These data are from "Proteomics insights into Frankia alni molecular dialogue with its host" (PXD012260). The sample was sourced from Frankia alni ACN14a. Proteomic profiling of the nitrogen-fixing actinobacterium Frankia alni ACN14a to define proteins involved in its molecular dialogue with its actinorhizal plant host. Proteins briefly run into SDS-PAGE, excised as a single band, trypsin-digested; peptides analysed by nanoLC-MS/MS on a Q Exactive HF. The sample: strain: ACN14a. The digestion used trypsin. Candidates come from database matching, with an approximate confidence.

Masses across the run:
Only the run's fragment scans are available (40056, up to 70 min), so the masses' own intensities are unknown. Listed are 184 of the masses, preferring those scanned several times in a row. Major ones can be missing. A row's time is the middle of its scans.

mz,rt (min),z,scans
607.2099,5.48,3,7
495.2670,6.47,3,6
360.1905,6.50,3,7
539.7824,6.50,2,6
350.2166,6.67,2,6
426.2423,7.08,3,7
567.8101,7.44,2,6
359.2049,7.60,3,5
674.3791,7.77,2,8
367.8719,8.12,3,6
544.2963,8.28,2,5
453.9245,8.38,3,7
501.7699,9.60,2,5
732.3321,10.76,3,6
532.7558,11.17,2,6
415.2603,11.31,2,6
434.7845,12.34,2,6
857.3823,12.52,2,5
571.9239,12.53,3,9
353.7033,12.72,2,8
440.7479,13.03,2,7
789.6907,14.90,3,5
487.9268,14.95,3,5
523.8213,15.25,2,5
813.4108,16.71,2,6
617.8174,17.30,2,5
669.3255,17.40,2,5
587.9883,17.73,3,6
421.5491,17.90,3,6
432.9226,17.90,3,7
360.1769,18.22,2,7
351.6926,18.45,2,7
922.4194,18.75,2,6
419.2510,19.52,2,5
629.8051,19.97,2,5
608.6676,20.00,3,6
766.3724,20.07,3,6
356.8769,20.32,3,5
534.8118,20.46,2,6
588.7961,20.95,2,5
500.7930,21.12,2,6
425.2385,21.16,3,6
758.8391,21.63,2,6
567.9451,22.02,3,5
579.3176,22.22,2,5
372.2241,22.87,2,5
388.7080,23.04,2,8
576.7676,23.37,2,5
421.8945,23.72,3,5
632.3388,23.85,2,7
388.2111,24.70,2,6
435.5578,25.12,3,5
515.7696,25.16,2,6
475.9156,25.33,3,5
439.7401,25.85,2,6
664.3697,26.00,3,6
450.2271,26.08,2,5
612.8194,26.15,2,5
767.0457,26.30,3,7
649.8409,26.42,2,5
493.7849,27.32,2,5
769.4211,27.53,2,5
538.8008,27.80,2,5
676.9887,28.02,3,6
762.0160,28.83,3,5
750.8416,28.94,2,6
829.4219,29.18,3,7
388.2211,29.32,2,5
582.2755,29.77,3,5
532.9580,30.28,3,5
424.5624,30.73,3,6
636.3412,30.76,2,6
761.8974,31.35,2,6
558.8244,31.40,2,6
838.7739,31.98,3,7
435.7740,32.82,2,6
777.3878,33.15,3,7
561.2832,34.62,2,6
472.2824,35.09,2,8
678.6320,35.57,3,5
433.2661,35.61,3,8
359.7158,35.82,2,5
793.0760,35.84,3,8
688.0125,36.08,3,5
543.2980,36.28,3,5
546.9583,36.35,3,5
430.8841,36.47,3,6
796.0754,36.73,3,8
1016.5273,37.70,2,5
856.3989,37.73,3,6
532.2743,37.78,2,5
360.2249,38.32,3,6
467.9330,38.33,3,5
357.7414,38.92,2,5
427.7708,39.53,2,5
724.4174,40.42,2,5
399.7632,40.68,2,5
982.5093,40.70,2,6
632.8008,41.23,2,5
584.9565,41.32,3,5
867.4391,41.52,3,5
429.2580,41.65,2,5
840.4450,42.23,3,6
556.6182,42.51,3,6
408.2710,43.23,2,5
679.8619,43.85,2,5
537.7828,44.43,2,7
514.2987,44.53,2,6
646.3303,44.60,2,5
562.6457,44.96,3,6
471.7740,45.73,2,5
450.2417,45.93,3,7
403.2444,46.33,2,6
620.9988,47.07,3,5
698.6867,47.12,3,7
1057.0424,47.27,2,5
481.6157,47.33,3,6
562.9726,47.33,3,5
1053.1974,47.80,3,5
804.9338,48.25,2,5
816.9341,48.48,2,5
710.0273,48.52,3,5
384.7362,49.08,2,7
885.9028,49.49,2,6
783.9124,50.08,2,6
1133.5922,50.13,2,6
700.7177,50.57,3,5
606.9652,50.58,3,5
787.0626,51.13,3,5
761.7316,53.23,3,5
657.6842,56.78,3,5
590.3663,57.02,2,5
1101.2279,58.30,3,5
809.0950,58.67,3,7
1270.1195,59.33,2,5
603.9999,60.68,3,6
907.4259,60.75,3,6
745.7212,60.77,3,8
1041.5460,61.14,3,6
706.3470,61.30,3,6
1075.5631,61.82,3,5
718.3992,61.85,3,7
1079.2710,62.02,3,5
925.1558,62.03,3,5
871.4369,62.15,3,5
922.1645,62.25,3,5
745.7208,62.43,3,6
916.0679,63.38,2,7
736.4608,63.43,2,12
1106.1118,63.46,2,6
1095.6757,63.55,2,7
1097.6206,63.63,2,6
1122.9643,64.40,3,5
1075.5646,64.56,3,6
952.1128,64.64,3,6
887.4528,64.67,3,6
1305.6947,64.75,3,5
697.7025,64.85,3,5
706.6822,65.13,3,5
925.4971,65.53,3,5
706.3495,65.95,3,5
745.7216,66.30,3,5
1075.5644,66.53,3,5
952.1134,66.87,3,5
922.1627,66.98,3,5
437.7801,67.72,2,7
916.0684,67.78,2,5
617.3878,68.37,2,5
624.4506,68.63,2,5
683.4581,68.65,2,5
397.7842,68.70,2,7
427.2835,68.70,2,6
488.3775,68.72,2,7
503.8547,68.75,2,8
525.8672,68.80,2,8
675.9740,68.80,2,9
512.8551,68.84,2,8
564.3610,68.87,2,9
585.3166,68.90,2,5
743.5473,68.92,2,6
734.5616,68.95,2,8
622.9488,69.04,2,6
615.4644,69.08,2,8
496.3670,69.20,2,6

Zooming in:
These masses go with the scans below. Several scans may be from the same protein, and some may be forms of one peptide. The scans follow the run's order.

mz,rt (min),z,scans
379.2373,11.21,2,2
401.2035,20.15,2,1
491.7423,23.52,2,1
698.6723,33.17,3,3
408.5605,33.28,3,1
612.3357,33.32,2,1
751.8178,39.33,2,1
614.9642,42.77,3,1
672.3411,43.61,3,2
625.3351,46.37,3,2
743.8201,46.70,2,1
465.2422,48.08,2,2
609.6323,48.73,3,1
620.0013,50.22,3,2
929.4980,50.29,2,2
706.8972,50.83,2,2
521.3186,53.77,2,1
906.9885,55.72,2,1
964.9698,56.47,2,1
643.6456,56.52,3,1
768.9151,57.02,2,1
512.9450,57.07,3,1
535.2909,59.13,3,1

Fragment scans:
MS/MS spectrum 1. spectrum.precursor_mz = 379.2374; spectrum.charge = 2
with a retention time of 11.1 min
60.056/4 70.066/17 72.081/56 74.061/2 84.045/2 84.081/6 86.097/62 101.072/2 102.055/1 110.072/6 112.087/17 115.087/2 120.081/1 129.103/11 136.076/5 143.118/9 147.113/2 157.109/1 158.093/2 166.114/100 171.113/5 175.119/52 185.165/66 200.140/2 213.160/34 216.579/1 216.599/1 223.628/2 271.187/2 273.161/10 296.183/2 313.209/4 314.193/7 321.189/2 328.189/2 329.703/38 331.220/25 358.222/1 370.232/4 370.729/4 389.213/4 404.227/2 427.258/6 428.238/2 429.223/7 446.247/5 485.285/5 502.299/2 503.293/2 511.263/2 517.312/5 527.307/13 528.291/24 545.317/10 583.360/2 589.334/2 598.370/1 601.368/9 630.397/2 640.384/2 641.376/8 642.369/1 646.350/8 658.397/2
Interpretation: no peptide assigned

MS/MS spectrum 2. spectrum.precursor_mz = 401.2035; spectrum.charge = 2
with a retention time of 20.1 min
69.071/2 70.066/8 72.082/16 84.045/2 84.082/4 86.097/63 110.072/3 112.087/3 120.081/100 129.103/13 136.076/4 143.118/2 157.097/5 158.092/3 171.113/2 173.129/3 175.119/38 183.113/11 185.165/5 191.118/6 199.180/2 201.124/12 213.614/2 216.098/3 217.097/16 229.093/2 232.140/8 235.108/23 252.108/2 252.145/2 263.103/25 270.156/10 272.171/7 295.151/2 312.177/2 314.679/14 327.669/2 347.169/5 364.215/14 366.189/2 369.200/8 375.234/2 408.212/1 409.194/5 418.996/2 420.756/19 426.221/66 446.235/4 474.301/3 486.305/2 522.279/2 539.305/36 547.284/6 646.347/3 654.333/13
Interpretation: FDIGGHR (confident)
Protein: Adrenodoxin reductase (FRAAL2849, Q0RLW0)
Matched peaks: 86.097 imm. L/I, 110.072 imm. H, 112.087 imm. R-NH3, 120.081 imm. F, 143.118 int(IG-CO), 158.092 y1-NH3, 171.113 int(IG), 175.119 y1, 213.614 y4^2, 235.108 a2, 252.108 int(GGH), 263.103 b2, 270.156 y5^2, 295.151 y2-NH3, 312.177 y2, 327.669 y6^2, 369.200 y3, 408.212 y4-H2O, 409.194 y4-NH3, 426.221 y4, 522.279 y5-NH3, 539.305 y5, 654.333 y6

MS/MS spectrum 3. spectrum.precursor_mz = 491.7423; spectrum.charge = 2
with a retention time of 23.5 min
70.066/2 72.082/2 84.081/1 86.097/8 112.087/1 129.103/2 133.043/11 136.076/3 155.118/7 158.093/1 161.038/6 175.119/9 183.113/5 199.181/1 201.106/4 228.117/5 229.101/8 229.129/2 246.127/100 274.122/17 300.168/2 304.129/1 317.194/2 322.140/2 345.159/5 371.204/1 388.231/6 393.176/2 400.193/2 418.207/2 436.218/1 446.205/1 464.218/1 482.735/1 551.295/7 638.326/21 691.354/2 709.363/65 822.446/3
Interpretation: C(cam)IASYAAAR (confident)
Protein: Adrenodoxin reductase (FRAAL2849, Q0RLW0)
Matched peaks: 86.097 imm. L/I, 112.087 imm. R-NH3, 133.043 a1, 136.076 imm. Y, 158.093 y1-NH3, 175.119 y1, 229.129 y2-NH3, 246.127 a2, 274.122 b2, 300.168 y3-NH3, 304.129 int(ASY-H2O), 317.194 y3, 322.140 int(ASY), 345.159 b3, 371.204 y4-NH3, 388.231 y4, 393.176 int(ASYA), 482.735 prec-H2O^2, 551.295 y5, 638.326 y6, 691.354 y7-H2O, 709.363 y7, 822.446 y8

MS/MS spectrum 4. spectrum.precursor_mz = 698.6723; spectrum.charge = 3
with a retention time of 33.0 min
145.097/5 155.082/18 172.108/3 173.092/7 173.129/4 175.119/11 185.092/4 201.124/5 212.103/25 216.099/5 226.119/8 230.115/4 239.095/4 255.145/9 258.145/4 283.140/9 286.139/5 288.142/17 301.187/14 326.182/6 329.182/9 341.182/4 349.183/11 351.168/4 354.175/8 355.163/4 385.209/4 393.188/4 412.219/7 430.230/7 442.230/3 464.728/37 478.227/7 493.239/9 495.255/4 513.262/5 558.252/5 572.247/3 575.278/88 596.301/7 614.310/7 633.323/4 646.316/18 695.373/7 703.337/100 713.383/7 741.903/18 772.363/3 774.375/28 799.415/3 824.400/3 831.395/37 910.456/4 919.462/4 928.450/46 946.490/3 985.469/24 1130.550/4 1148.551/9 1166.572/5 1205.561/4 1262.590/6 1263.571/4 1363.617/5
Interpretation: ATGVTTTVTGGYGPGAGAPESSR (confident)
Protein: Adrenodoxin reductase (FRAAL2849, Q0RLW0)
Matched peaks: 145.097 a2, 155.082 b2-H2O, 173.092 b2, 173.129 int(VT-CO), 175.119 y1, 201.124 int(VT), 212.103 b3-H2O, 216.099 int(TGG), 226.119 int(PGA), 230.115 b3, 258.145 int(TGV), 283.140 int(GPGA), 288.142 y5^2, 301.187 a4, 329.182 b4, 349.183 y3, 354.175 int(PGAGA), 355.163 int(GAPE), 412.219 b5-H2O, 430.230 b5, 464.728 y10^2, 478.227 y4, 493.239 y11^2, 513.262 b6-H2O, 558.252 y5-NH3, 575.278 y5, 614.310 b7-H2O, 646.316 y6, 703.337 y7, 713.383 b8-H2O, 774.375 y8, 831.395 y9, 928.450 y10, 946.490 b11, 985.469 y11, 1166.572 b13, 1205.561 y13, 1363.617 y15

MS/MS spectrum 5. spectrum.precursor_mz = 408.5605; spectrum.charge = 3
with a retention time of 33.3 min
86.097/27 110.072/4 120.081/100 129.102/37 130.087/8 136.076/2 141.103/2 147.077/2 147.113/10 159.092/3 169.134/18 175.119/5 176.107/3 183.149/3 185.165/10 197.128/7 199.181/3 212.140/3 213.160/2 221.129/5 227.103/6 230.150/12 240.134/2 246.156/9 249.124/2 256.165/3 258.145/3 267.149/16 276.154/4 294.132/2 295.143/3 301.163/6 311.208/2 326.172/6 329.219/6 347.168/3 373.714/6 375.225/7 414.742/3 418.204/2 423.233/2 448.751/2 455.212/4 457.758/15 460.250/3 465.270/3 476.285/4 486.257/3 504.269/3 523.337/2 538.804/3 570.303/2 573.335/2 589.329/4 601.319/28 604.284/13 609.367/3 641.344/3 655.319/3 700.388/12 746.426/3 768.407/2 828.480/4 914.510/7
Interpretation: FFTKVPEVEK (confident)
Protein: Adrenodoxin reductase (FRAAL2849, Q0RLW0)
Matched peaks: 120.081 imm. F, 129.102 y1-H2O, 130.087 y1-NH3, 147.113 y1, 169.134 int(VP-CO), 197.128 int(VP), 212.140 int(TK-H2O), 221.129 int(FT-CO), 227.103 int(PE), 230.150 int(TK), 249.124 int(FT), 258.145 y2-H2O, 267.149 a2, 276.154 y2, 295.143 b2, 301.163 y5^2, 311.208 int(TKV-H2O), 326.172 int(VPE), 329.219 int(TKV), 375.225 y3, 414.742 y7^2, 455.212 int(PEVE), 465.270 y8^2, 476.285 int(FTKV), 486.257 y4-H2O, 504.269 y4, 538.804 y9^2, 601.319 y5, 700.388 y6, 828.480 y7

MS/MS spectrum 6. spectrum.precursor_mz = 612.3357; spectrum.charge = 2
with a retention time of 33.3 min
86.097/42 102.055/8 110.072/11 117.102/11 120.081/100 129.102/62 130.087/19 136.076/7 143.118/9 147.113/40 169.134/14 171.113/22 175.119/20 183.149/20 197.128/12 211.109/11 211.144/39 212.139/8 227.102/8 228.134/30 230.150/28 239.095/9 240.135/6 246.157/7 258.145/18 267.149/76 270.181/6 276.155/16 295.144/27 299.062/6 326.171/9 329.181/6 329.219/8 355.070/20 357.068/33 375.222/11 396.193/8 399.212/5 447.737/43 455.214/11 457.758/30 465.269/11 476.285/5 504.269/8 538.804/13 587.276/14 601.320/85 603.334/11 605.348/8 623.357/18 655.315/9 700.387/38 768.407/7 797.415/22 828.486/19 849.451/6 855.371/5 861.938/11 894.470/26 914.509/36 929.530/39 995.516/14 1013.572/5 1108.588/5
Same neutral mass as scan 5, at another charge and at about the same time. The peaks in common include scan 5's y2, y3, y4, y5, y6, y7, y8^2 and y9^2.
Interpretation: FFTKVPEVEK (confident)
Protein: Adrenodoxin reductase (FRAAL2849, Q0RLW0)
Matched peaks: 102.055 imm. E, 120.081 imm. F, 129.102 y1-H2O, 130.087 y1-NH3, 147.113 y1, 169.134 int(VP-CO), 197.128 int(VP), 212.139 int(TK-H2O), 227.102 int(PE), 230.150 int(TK), 258.145 y2-H2O, 267.149 a2, 276.155 y2, 295.144 b2, 326.171 int(VPE), 329.219 int(TKV), 375.222 y3, 396.193 b3, 455.214 int(PEVE), 465.269 y8^2, 476.285 int(FTKV), 504.269 y4, 538.804 y9^2, 601.320 y5, 603.334 prec-H2O^2, 605.348 b5-H2O, 623.357 b5, 700.387 y6, 828.486 y7, 849.451 b7, 929.530 y8

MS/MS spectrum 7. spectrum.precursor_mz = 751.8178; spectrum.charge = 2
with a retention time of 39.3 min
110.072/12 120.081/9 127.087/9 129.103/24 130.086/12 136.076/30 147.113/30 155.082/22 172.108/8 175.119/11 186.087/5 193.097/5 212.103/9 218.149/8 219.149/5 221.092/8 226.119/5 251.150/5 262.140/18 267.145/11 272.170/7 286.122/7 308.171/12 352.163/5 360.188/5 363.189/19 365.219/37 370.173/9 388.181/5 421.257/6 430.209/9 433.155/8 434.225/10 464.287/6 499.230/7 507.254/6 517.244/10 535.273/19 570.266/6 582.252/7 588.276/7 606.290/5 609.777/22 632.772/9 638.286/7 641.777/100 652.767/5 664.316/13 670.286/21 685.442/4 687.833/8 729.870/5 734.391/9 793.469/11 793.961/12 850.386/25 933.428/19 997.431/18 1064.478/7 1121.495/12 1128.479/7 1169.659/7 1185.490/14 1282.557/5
Interpretation: YGPGMM(ox)WETATDK (confident)
Protein: Adrenodoxin reductase (FRAAL2849, Q0RLW0)
Matched peaks: 127.087 int(GP-CO), 129.103 y1-H2O, 130.086 y1-NH3, 136.076 imm. Y, 147.113 y1, 155.082 int(GP), 193.097 a2, 212.103 int(GPG), 221.092 b2, 262.140 y2, 286.122 int(PGM), 363.189 y3, 433.155 int(PGMM(ox)), 434.225 y4, 535.273 y5, 609.777 y11-CH4SO^2, 632.772 y11-H2O^2, 638.286 y12-CH4SO^2, 641.777 y11^2, 664.316 y6, 670.286 y12^2, 850.386 y7, 933.428 y8-CH4SO, 997.431 y8, 1064.478 y9-CH4SO, 1121.495 y10-CH4SO, 1128.479 y9, 1185.490 y10, 1282.557 y11

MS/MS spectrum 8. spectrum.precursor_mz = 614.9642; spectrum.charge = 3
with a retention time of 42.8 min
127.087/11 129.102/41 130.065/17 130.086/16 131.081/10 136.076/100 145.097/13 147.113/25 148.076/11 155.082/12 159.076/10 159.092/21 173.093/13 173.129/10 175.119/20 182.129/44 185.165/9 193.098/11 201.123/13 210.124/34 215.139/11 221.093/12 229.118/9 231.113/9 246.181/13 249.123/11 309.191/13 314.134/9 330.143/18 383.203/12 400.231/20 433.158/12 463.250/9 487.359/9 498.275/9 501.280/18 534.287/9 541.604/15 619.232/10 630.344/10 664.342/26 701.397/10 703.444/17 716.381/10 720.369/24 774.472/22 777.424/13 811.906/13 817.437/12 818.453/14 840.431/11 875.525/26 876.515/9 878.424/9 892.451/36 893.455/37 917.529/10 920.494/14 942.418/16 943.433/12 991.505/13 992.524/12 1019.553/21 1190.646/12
Relative to scan 7, this peptide measures about 340.25 Da heavier. Recurring here: scan 7's b2 and y1. Shifted by that mass, divided by the ion's charge: that scan's y3 to 703.444 (y6 here), y4 to 774.472 (y7 here), y5 to 875.525 (y8 here), y7 to 1190.646 (y10 here), y11^2 to 811.906 (y14^2 here).
Interpretation: YGPGMM(ox)WETATDKIVK (tentative); alternatively YGPGM(ox)MWETATDKIVK (doubtful)
Protein: Adrenodoxin reductase (FRAAL2849, Q0RLW0)
Matched peaks (first sequence): 129.102 y1-H2O, 130.086 y1-NH3, 136.076 imm. Y, 147.113 y1, 159.092 imm. W, 193.098 a2, 221.093 b2, 246.181 y2, 433.158 int(PGMM(ox)), 487.359 y4, 541.604 y14^3, 703.444 y6, 774.472 y7, 811.906 y14^2, 875.525 y8, 1190.646 y10

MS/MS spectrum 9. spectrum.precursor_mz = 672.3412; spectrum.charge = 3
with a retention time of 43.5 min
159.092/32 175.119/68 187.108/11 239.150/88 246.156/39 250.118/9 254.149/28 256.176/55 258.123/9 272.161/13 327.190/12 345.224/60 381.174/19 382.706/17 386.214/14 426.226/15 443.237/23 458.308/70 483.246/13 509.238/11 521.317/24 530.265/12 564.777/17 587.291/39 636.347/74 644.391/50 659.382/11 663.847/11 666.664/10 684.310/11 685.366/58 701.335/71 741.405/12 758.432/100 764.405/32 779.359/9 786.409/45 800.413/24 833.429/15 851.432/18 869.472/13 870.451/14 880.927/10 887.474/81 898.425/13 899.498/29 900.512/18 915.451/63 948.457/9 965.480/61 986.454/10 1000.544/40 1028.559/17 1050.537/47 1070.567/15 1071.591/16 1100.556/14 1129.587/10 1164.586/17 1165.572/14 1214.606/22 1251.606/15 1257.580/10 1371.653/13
Interpretation: VRPPADQSNYENWLVAR (confident)
Protein: Adrenodoxin reductase (FRAAL2849, Q0RLW0)
Matched peaks: 159.092 imm. W, 175.119 y1, 239.150 b2-NH3, 246.156 y2, 256.176 b2, 345.224 y3, 381.174 int(PPAD), 382.706 b7^2, 426.226 b8^2, 458.308 y4, 483.246 b9^2, 509.238 int(PPADQ), 521.317 b5, 564.777 b10^2, 636.347 b6, 644.391 y5, 666.664 prec-NH3^3, 741.405 y6-NH3, 758.432 y6, 764.405 b7, 779.359 b13^2, 833.429 b8-H2O, 851.432 b8, 869.472 y7-H2O, 870.451 y7-NH3, 887.474 y7, 948.457 b9-NH3, 965.480 b9, 1050.537 y8, 1164.586 y9, 1251.606 y10, 1257.580 b11
Likely also present: KMAAELGVDLADVNGSGPGGR [z=3] - 386.214 y4, 443.237 y5, 530.265 y6, 587.291 y7, 701.335 y8, 1214.606 b12

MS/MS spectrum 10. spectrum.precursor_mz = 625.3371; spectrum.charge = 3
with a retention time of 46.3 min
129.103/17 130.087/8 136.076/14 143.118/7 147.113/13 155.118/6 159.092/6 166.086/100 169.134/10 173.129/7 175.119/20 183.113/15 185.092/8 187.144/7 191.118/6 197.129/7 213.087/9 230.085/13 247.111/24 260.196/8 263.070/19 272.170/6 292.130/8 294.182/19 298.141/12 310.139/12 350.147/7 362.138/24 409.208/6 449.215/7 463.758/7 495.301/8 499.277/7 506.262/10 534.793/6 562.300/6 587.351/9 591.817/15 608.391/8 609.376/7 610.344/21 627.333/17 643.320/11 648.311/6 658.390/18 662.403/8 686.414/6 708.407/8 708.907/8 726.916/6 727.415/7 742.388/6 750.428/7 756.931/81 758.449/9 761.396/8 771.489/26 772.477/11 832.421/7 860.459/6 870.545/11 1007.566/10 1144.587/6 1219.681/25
Interpretation: VM(ox)DPPVPDHVLAAANALK (fairly confident)
Protein: Adrenodoxin reductase (FRAAL2849, Q0RLW0)
Matched peaks: 129.103 y1-H2O, 130.087 y1-NH3, 147.113 y1, 183.113 b2-CH4SO, 247.111 b2, 260.196 y2, 294.182 y6^2, 298.141 b3-CH4SO, 310.139 int(DPP), 350.147 int(PDH), 362.138 b3, 409.208 int(DPPV), 449.215 int(VPDH), 506.262 int(PPVPD), 562.300 int(PDHVL), 587.351 y6, 610.344 y12^2, 643.320 int(PPVPDH), 658.390 y7, 708.407 y14^2, 708.907 y14^2 isotope, 756.931 y15^2, 870.545 y9, 1219.681 y12

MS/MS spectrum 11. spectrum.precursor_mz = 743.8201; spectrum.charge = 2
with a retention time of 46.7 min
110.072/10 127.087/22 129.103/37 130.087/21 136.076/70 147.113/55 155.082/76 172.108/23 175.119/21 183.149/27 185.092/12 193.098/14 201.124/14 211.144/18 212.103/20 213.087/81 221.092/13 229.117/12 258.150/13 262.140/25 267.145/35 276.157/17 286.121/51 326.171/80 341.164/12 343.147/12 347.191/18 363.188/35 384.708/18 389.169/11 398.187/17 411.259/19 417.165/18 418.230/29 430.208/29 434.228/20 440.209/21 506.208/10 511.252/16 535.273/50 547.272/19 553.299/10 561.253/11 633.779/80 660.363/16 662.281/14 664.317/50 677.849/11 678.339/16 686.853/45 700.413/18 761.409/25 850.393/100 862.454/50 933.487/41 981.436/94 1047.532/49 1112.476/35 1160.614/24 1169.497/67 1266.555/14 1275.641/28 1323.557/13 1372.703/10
Compared with scan 7, the neutral mass is about 16.00 Da lighter. The peaks in common include scan 7's b2, y1, y2, y3, y4, y5, y6 and y7. Shifted by that mass, divided by the ion's charge: that scan's y8 to 981.436, y9 to 1112.476, y10 to 1169.497, y11 to 1266.555, y11^2 to 633.779.
Interpretation: YGPGMMWETATDK (confident)
Protein: Adrenodoxin reductase (FRAAL2849, Q0RLW0)
Matched peaks: 127.087 int(GP-CO), 129.103 y1-H2O, 130.087 y1-NH3, 136.076 imm. Y, 147.113 y1, 155.082 int(GP), 193.098 a2, 212.103 int(GPG), 221.092 b2, 262.140 y2, 286.121 int(PGM), 363.188 y3, 389.169 int(TATD), 417.165 int(PGMM), 434.228 y4, 506.208 b5, 535.273 y5, 633.779 y11^2, 664.317 y6, 850.393 y7, 981.436 y8, 1112.476 y9, 1169.497 y10, 1266.555 y11
Likely also present: LPDLNATTIEAAEK [z=2] - 211.144 b2, 276.157 y2, 326.171 b3, 347.191 y3, 418.230 y4, 547.272 y5, 553.299 b5, 761.409 y7, 862.454 y8, 933.487 y9, 1047.532 y10, 1160.614 y11, 1275.641 y12, 1372.703 y13

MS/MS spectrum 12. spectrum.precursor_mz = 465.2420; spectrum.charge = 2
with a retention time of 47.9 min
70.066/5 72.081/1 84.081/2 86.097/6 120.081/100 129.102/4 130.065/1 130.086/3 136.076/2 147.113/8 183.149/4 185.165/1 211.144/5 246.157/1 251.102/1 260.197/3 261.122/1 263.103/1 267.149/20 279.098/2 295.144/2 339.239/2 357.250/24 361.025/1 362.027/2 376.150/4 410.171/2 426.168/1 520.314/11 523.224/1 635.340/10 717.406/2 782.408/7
Interpretation: FFDYPLK (confident)
Protein: Adrenodoxin reductase (FRAAL2849, Q0RLW0)
Matched peaks: 70.066 imm. P, 84.081 imm. K-NH3, 86.097 imm. L/I, 120.081 imm. F, 129.102 y1-H2O, 130.086 y1-NH3, 136.076 imm. Y, 147.113 y1, 183.149 int(PL-CO), 211.144 int(PL), 251.102 int(DY-CO), 260.197 y2, 261.122 int(YP), 263.103 int(FD), 267.149 a2, 279.098 int(DY), 295.144 b2, 339.239 y3-H2O, 357.250 y3, 376.150 int(DYP), 410.171 b3, 426.168 int(FDY), 520.314 y4, 635.340 y5, 782.408 y6

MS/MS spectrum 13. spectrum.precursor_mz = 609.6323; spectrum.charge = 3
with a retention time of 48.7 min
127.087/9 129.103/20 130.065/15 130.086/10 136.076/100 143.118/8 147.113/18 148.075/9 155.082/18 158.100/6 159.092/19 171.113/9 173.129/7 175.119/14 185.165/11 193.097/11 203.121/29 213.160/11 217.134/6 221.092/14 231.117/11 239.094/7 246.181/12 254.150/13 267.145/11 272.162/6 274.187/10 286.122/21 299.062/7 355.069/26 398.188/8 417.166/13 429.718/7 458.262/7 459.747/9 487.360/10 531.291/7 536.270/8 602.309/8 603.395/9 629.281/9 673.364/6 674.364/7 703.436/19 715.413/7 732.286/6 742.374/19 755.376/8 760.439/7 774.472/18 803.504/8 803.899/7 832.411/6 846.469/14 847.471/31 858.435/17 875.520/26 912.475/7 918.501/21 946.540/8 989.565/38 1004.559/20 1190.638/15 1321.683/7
Compared with scan 11, the neutral mass is about 340.25 Da heavier. Recurring here: that scan's b2 and y1. Shifted by that mass: scan 11's y3 to 703.436 (y6 here), y4 to 774.472 (y7 here), y5 to 875.520 (y8 here), y6 to 1004.559 (y9 here), y7 to 1190.638 (y10 here).
Interpretation: YGPGMMWETATDKIVK (confident)
Protein: Adrenodoxin reductase (FRAAL2849, Q0RLW0)
Matched peaks: 129.103 y1-H2O, 130.086 y1-NH3, 136.076 imm. Y, 147.113 y1, 159.092 imm. W, 193.097 a2, 221.092 b2, 246.181 y2, 286.122 int(PGM), 458.262 int(TDKI), 487.360 y4, 536.270 y14^3, 703.436 y6, 732.286 int(PGMMWE), 755.376 y13^2, 774.472 y7, 803.899 y14^2, 832.411 y15^2, 875.520 y8, 1004.559 y9, 1190.638 y10, 1321.683 y11

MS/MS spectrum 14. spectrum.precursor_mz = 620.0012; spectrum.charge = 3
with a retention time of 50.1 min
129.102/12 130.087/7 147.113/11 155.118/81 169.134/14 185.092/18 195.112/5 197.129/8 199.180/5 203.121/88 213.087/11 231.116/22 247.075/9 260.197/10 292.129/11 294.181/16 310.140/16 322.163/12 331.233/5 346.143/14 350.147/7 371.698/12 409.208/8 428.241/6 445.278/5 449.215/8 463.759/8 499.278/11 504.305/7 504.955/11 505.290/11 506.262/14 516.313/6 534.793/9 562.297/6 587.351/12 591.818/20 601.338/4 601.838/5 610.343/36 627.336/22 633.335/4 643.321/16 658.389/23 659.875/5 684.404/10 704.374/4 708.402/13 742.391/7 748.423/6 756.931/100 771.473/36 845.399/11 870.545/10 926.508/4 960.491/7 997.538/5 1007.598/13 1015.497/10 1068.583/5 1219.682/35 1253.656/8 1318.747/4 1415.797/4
Relative to scan 10, this peptide measures about 16.01 Da lighter. The peaks in common include scan 10's y6, y6^2, y7, y9, y12, y12^2, y14^2 and y15^2.
Interpretation: VMDPPVPDHVLAAANALK (confident)
Protein: Adrenodoxin reductase (FRAAL2849, Q0RLW0)
Matched peaks: 129.102 y1-H2O, 130.087 y1-NH3, 147.113 y1, 169.134 int(PV-CO), 185.092 int(DP-CO), 195.112 int(PP), 197.129 int(PV), 203.121 a2, 213.087 int(DP), 231.116 b2, 247.075 int(MD), 260.197 y2, 294.181 y6^2, 310.140 int(DPP), 331.233 y3, 346.143 b3, 350.147 int(PDH), 409.208 int(DPPV), 445.278 y4, 449.215 int(VPDH), 504.305 y10^2, 504.955 y15^3, 505.290 y15^3 isotope, 506.262 int(PPVPD), 516.313 y5, 562.297 int(PDHVL), 587.351 y6, 601.338 y12-H2O^2, 601.838 y12-H2O^2 isotope, 610.343 y12^2, 633.335 int(PDHVLA), 643.321 int(PPVPDH), 658.389 y7, 659.875 y13^2, 708.402 y14^2, 748.423 y15-NH3^2, 756.931 y15^2, 771.473 y8, 870.545 y9, 1007.598 y10, 1219.682 y12, 1318.747 y13, 1415.797 y14

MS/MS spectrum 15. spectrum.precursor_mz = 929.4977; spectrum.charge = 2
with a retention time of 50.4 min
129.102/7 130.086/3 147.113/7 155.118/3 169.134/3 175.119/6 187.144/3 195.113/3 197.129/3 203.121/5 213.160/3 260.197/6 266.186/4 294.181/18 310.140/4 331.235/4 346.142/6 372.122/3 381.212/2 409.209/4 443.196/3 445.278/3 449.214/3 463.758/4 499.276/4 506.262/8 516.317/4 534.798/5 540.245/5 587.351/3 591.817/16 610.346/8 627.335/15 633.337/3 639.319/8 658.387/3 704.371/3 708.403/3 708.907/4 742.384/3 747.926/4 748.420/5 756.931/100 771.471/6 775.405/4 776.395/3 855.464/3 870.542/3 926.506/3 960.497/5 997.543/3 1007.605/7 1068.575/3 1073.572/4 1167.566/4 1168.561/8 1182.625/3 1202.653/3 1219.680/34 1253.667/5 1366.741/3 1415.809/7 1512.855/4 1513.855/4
The same neutral mass as scan 14, in a different charge state and at about the same time. The peaks in common include that scan's y8, y9, y10, y12, y12^2, y14, y14^2 and y15^2.
Interpretation: VMDPPVPDHVLAAANALK (confident)
Protein: Adrenodoxin reductase (FRAAL2849, Q0RLW0)
Matched peaks: 129.102 y1-H2O, 130.086 y1-NH3, 147.113 y1, 169.134 int(PV-CO), 195.113 int(PP), 197.129 int(PV), 203.121 a2, 213.160 int(VL), 260.197 y2, 294.181 int(PPV), 310.140 int(DPP), 331.235 y3, 346.142 b3, 409.209 int(DPPV), 443.196 b4, 445.278 y4, 449.214 int(VPDH), 506.262 int(PPVPD), 516.317 y5, 540.245 b5, 587.351 y6, 610.346 y12^2, 633.337 int(PDHVLA), 639.319 b6, 658.387 y7, 708.403 y14^2, 708.907 y14^2 isotope, 747.926 y15-H2O^2, 748.420 y15-NH3^2, 756.931 y15^2, 771.471 y8, 870.542 y9, 1007.605 y10, 1202.653 y12-NH3, 1219.680 y12, 1415.809 y14, 1512.855 y15, 1513.855 y15 isotope

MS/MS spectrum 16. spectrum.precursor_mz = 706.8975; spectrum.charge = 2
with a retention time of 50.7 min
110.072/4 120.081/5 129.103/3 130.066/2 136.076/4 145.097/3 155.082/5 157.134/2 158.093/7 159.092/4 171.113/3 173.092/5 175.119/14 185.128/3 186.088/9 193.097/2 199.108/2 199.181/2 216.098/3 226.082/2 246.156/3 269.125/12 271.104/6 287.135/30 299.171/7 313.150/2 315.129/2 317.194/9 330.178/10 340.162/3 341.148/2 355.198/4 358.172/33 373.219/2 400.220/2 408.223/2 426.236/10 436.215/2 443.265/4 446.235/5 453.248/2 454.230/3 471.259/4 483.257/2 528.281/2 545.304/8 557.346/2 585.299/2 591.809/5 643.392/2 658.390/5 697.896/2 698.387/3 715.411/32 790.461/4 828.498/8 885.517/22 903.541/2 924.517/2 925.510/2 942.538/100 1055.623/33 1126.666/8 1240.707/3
Interpretation: ATNALGGLGLVEAAR (confident)
Protein: Adrenodoxin reductase (FRAAL2849, Q0RLW0)
Matched peaks: 145.097 a2, 155.082 b2-H2O, 157.134 int(AL-CO), 158.093 y1-NH3, 171.113 int(LG), 173.092 b2, 175.119 y1, 185.128 int(AL), 186.088 int(NA), 216.098 int(TN), 246.156 y2, 269.125 b3-H2O, 287.135 b3, 299.171 int(NAL), 317.194 y3, 330.178 a4, 340.162 b4-H2O, 341.148 b4-NH3, 358.172 b4, 400.220 int(TNAL), 443.265 y9^2, 446.235 y4, 453.248 b5-H2O, 454.230 b5-NH3, 471.259 b5, 528.281 b6, 545.304 y5, 585.299 b7, 658.390 y6, 697.896 prec-H2O^2, 698.387 b8, 715.411 y7, 828.498 y8, 885.517 y9, 925.510 y10-NH3, 942.538 y10, 1055.623 y11, 1126.666 y12, 1240.707 y13

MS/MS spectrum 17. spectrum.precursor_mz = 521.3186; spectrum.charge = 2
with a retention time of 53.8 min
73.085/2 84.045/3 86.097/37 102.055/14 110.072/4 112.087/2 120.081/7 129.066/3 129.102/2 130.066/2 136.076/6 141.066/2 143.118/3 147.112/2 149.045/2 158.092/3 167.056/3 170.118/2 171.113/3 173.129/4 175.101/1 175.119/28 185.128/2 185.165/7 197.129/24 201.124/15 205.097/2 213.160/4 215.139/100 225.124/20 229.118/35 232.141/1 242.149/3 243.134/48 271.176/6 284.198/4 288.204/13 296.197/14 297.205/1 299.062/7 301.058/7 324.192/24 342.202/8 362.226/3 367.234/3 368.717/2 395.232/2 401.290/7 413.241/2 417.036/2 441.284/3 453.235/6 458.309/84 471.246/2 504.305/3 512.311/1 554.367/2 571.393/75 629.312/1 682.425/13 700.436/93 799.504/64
Interpretation: ELVELGLIR (confident)
Protein: Adrenodoxin reductase (FRAAL2849, Q0RLW0)
Matched peaks: 84.045 imm. E-H2O, 86.097 imm. L/I, 102.055 a1, 112.087 imm. R-NH3, 143.118 int(LG-CO), 158.092 y1-NH3, 171.113 int(LG), 175.119 y1, 185.165 int(LV-CO), 201.124 int(VE-CO), 213.160 int(LV), 215.139 a2, 225.124 b2-H2O, 229.118 int(VE), 243.134 b2, 271.176 y2-NH3, 284.198 int(LGL), 288.204 y2, 324.192 b3-H2O, 342.202 b3, 401.290 y3, 413.241 int(ELGL), 441.284 y4-NH3, 453.235 b4-H2O, 458.309 y4, 471.246 b4, 512.311 prec-H2O^2, 554.367 y5-NH3, 571.393 y5, 682.425 y6-H2O, 700.436 y6, 799.504 y7

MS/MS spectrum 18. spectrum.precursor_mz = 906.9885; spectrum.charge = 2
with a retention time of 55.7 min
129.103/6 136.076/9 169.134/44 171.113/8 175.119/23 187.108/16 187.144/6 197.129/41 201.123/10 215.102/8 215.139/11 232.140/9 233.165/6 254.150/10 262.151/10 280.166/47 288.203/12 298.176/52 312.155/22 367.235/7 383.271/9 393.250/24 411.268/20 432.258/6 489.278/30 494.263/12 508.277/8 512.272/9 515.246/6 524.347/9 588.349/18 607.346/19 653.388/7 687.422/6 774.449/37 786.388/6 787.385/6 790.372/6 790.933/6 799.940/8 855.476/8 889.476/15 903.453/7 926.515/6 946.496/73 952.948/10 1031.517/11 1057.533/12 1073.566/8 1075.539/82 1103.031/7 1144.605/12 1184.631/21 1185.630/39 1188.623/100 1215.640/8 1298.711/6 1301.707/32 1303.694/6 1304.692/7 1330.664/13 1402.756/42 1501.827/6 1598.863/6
Interpretation: DVPVTIIEGDSVVGGISR (confident)
Protein: Adrenodoxin reductase (FRAAL2849, Q0RLW0)
Matched peaks: 169.134 int(VP-CO), 175.119 y1, 187.108 a2, 187.144 int(TI-CO), 197.129 int(VP), 201.123 int(VT), 215.102 b2, 215.139 int(TI), 262.151 y2, 280.166 int(PVT-H2O), 298.176 int(PVT), 312.155 b3, 432.258 y4, 489.278 y5, 494.263 b5-H2O, 512.272 b5, 524.347 int(PVTII), 588.349 y6, 607.346 b6-H2O, 653.388 int(PVTIIE), 687.422 y7, 774.449 y8, 790.933 y16-H2O^2, 799.940 y16^2, 889.476 y9, 946.496 y10, 1057.533 y11-H2O, 1075.539 y11, 1188.623 y12, 1301.707 y13, 1402.756 y14, 1501.827 y15, 1598.863 y16
Likely also present: IGLTVDALQIQSIDDGR [z=2] - 171.113 b2, 232.140 y2, 790.372 y7, 903.453 y8, 1031.517 y9, 1215.640 y11, 1330.664 y12

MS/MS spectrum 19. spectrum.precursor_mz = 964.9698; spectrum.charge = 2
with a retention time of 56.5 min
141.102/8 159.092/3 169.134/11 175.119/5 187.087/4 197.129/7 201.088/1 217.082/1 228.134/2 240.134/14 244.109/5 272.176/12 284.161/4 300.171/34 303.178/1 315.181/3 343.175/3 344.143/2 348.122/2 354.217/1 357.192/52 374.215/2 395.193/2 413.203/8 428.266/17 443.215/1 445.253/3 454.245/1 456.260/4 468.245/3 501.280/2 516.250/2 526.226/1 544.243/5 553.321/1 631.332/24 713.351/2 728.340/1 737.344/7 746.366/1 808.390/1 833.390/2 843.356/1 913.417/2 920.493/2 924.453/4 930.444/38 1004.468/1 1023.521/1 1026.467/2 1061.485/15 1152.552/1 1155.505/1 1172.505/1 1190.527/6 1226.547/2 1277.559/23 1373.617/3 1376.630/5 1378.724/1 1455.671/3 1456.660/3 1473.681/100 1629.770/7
Interpretation: LWGVPVSEMPSDWAAQR (confident)
Protein: Adrenodoxin reductase (FRAAL2849, Q0RLW0)
Matched peaks: 159.092 imm. W, 169.134 int(VP-CO), 175.119 y1, 197.129 int(VP), 217.082 int(SE), 244.109 int(WG), 272.176 a2, 284.161 int(PVS), 300.171 b2, 303.178 y2, 343.175 int(WGV), 348.122 int(SEM), 357.192 b3, 374.215 y3, 413.203 int(PVSE), 428.266 a4, 445.253 y4, 456.260 b4, 544.243 int(PVSEM), 631.332 y5, 737.344 y13^2, 746.366 y6, 833.390 y7, 913.417 y8-NH3, 930.444 y8, 1061.485 y9, 1190.527 y10, 1277.559 y11, 1376.630 y12, 1455.671 y13-H2O, 1456.660 y13-NH3, 1473.681 y13, 1629.770 y15
Likely also present: IDDVIFAESMYGGGDLAR [z=2] - 344.143 b3, 443.215 b4, 1026.467 y10, 1155.505 y11, 1226.547 y12, 1373.617 y13

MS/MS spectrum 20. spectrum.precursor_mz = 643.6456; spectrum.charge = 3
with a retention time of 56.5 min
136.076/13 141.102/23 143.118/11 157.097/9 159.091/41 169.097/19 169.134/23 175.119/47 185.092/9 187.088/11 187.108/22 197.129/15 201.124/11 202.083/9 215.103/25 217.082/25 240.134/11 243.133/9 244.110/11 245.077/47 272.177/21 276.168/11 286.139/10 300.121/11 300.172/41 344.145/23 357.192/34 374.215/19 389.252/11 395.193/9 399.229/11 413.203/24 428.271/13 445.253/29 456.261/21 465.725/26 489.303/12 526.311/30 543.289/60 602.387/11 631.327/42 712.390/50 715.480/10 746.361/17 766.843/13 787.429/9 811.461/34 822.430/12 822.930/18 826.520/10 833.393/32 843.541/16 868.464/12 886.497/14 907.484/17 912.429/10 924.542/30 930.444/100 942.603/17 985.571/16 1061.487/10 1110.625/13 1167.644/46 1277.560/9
The same neutral mass as scan 19, at another charge and at about the same time. Shared peaks include that scan's y3, y4, y5, y6, y7, y8, y9 and y11.
Interpretation: LWGVPVSEMPSDWAAQR (fairly confident)
Protein: Adrenodoxin reductase (FRAAL2849, Q0RLW0)
Matched peaks: 159.091 imm. W, 175.119 y1, 272.177 a2, 300.121 int(PSD), 300.172 b2, 357.192 b3, 374.215 y3, 413.203 int(PVSE), 445.253 y4, 456.261 b4, 465.725 y8^2, 631.327 y5, 746.361 y6, 833.393 y7, 868.464 b8, 912.429 y8-H2O, 930.444 y8, 1061.487 y9, 1277.560 y11
Likely also present: DEVVQLIGTIAK [z=2] - 245.077 b2, 344.145 b3, 489.303 y5, 602.387 y6, 942.603 y9

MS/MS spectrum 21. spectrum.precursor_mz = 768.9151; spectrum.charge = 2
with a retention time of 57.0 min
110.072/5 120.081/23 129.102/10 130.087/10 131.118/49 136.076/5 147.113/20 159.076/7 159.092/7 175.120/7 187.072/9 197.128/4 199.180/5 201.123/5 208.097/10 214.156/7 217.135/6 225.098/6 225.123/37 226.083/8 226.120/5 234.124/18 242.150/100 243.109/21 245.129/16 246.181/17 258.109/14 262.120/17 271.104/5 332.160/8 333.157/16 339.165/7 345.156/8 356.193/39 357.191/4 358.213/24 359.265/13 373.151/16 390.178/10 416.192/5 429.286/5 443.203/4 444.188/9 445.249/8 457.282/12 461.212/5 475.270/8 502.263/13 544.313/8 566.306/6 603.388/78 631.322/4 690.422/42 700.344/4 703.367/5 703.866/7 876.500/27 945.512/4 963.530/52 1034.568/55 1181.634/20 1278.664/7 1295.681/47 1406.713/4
Interpretation: IQNFASWSPFLVK (confident)
Protein: Adrenodoxin reductase (FRAAL2849, Q0RLW0)
Matched peaks: 120.081 imm. F, 129.102 y1-H2O, 130.087 y1-NH3, 147.113 y1, 159.076 int(AS), 159.092 imm. W, 214.156 a2, 217.135 int(PF-CO), 225.123 b2-NH3, 234.124 int(NF-CO), 242.150 b2, 243.109 int(QN), 245.129 int(PF), 246.181 y2, 262.120 int(NF), 332.160 int(SPF), 333.157 int(NFA), 339.165 b3-NH3, 345.156 int(ASW), 356.193 b3, 358.213 int(PFL), 359.265 y3, 390.178 int(QNF), 457.282 int(PFLV), 461.212 int(QNFA), 603.388 y5, 690.422 y6, 703.367 y12-H2O^2, 703.866 y12-NH3^2, 876.500 y7, 945.512 y8-H2O, 963.530 y8, 1034.568 y9, 1181.634 y10, 1295.681 y11, 1406.713 y12-NH3

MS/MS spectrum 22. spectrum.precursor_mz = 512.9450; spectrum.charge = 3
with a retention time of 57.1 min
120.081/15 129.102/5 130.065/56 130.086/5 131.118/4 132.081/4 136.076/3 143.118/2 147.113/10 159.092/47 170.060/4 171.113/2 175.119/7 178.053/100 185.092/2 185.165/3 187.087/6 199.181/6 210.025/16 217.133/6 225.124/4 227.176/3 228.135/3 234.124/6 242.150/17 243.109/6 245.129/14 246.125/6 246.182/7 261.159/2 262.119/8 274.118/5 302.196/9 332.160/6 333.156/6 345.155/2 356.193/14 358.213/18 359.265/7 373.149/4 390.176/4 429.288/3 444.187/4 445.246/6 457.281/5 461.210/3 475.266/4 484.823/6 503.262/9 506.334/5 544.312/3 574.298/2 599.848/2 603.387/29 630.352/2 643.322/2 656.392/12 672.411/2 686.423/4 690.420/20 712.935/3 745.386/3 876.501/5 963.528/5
Same neutral mass as scan 21, in a different charge state and at about the same time. The peaks in common include that scan's b3, y1, y2, y3, y5, y6, y7 and y8.
Interpretation: IQNFASWSPFLVK (confident)
Protein: Adrenodoxin reductase (FRAAL2849, Q0RLW0)
Matched peaks: 120.081 imm. F, 129.102 y1-H2O, 130.086 y1-NH3, 147.113 y1, 159.092 imm. W, 225.124 b2-NH3, 242.150 b2, 246.182 y2, 302.196 y5^2, 332.160 int(SPF), 333.156 int(NFA), 345.155 int(ASW), 356.193 b3, 358.213 int(PFL), 359.265 y3, 390.176 int(QNF), 445.246 int(SPFL), 457.281 int(PFLV), 475.266 a4, 503.262 b4, 506.334 y4, 574.298 b5, 603.387 y5, 643.322 b6-H2O, 672.411 y6-H2O, 690.420 y6, 876.501 y7, 963.528 y8

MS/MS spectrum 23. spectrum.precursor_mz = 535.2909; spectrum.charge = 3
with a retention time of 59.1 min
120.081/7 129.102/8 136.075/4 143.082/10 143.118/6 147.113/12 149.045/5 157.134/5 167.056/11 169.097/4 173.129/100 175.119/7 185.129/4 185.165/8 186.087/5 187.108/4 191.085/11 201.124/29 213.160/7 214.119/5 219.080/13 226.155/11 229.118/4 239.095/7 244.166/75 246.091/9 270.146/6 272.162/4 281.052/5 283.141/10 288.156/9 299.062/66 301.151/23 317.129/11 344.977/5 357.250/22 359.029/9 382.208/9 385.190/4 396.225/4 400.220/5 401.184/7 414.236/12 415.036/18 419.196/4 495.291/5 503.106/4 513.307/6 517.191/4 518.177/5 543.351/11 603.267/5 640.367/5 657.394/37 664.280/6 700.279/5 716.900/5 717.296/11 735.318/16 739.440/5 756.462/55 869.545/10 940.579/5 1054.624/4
Interpretation: SLSMMNAIVNSVLPK (confident)
Protein: Adrenodoxin reductase (FRAAL2849, Q0RLW0)
Matched peaks: 129.102 y1-H2O, 147.113 y1, 157.134 int(AI-CO), 169.097 int(SV-H2O), 173.129 a2, 185.129 int(AI), 185.165 int(IV-CO), 186.087 int(NA), 187.108 int(SV), 191.085 int(SM-CO), 201.124 b2, 213.160 int(IV), 214.119 int(VN), 219.080 int(SM), 226.155 y2-H2O, 244.166 y2, 246.091 int(MN), 270.146 b3-H2O, 283.141 int(VNS-H2O), 288.156 b3, 301.151 int(VNS), 317.129 int(MNA), 357.250 y3, 400.220 int(VNSV), 401.184 b4-H2O, 414.236 int(IVNS), 419.196 b4, 543.351 y5, 640.367 y6-NH3, 657.394 y6, 664.280 b6, 735.318 b7, 739.440 y7-NH3, 756.462 y7, 869.545 y8, 940.579 y9, 1054.624 y10

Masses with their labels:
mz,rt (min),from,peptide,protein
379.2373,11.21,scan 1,not assigned,-
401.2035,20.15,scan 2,FDIGGHR,Adrenodoxin reductase (Q0RLW0)
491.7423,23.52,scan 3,C(cam)IASYAAAR,Adrenodoxin reductase (Q0RLW0)
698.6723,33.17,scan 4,ATGVTTTVTGGYGPGAGAPESSR,Adrenodoxin reductase (Q0RLW0)
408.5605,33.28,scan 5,FFTKVPEVEK,Adrenodoxin reductase (Q0RLW0)
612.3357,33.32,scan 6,FFTKVPEVEK,Adrenodoxin reductase (Q0RLW0)
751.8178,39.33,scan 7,YGPGMM(ox)WETATDK,Adrenodoxin reductase (Q0RLW0)
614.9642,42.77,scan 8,YGPGMM(ox)WETATDKIVK (site uncertain),Adrenodoxin reductase (Q0RLW0)
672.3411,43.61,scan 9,VRPPADQSNYENWLVAR,Adrenodoxin reductase (Q0RLW0)
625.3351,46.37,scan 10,VM(ox)DPPVPDHVLAAANALK,Adrenodoxin reductase (Q0RLW0)
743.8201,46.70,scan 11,YGPGMMWETATDK,Adrenodoxin reductase (Q0RLW0)
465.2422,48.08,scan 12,FFDYPLK,Adrenodoxin reductase (Q0RLW0)
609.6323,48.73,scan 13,YGPGMMWETATDKIVK,Adrenodoxin reductase (Q0RLW0)
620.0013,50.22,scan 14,VMDPPVPDHVLAAANALK,Adrenodoxin reductase (Q0RLW0)
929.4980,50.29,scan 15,VMDPPVPDHVLAAANALK,Adrenodoxin reductase (Q0RLW0)
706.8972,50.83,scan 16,ATNALGGLGLVEAAR,Adrenodoxin reductase (Q0RLW0)
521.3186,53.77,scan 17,ELVELGLIR,Adrenodoxin reductase (Q0RLW0)
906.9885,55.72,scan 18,DVPVTIIEGDSVVGGISR,Adrenodoxin reductase (Q0RLW0)
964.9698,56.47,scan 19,LWGVPVSEMPSDWAAQR,Adrenodoxin reductase (Q0RLW0)
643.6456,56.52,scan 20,LWGVPVSEMPSDWAAQR,Adrenodoxin reductase (Q0RLW0)
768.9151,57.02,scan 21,IQNFASWSPFLVK,Adrenodoxin reductase (Q0RLW0)
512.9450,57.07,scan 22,IQNFASWSPFLVK,Adrenodoxin reductase (Q0RLW0)
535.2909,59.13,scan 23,SLSMMNAIVNSVLPK,Adrenodoxin reductase (Q0RLW0)

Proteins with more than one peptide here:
- Scans 2, 3, 4, 5, 6, 7, 8, 9, 10, 11, 12, 13, 14, 15, 16, 17, 18, 19, 20, 21, 22 and 23: 15 peptides of Adrenodoxin reductase (FRAAL2849, Q0RLW0). These scans cover residues 27-44, 53-69, 95-142, 159-175, 178-192, 210-225, 246-268, 294-311, 345-357 and 390-398 of its 496 residues.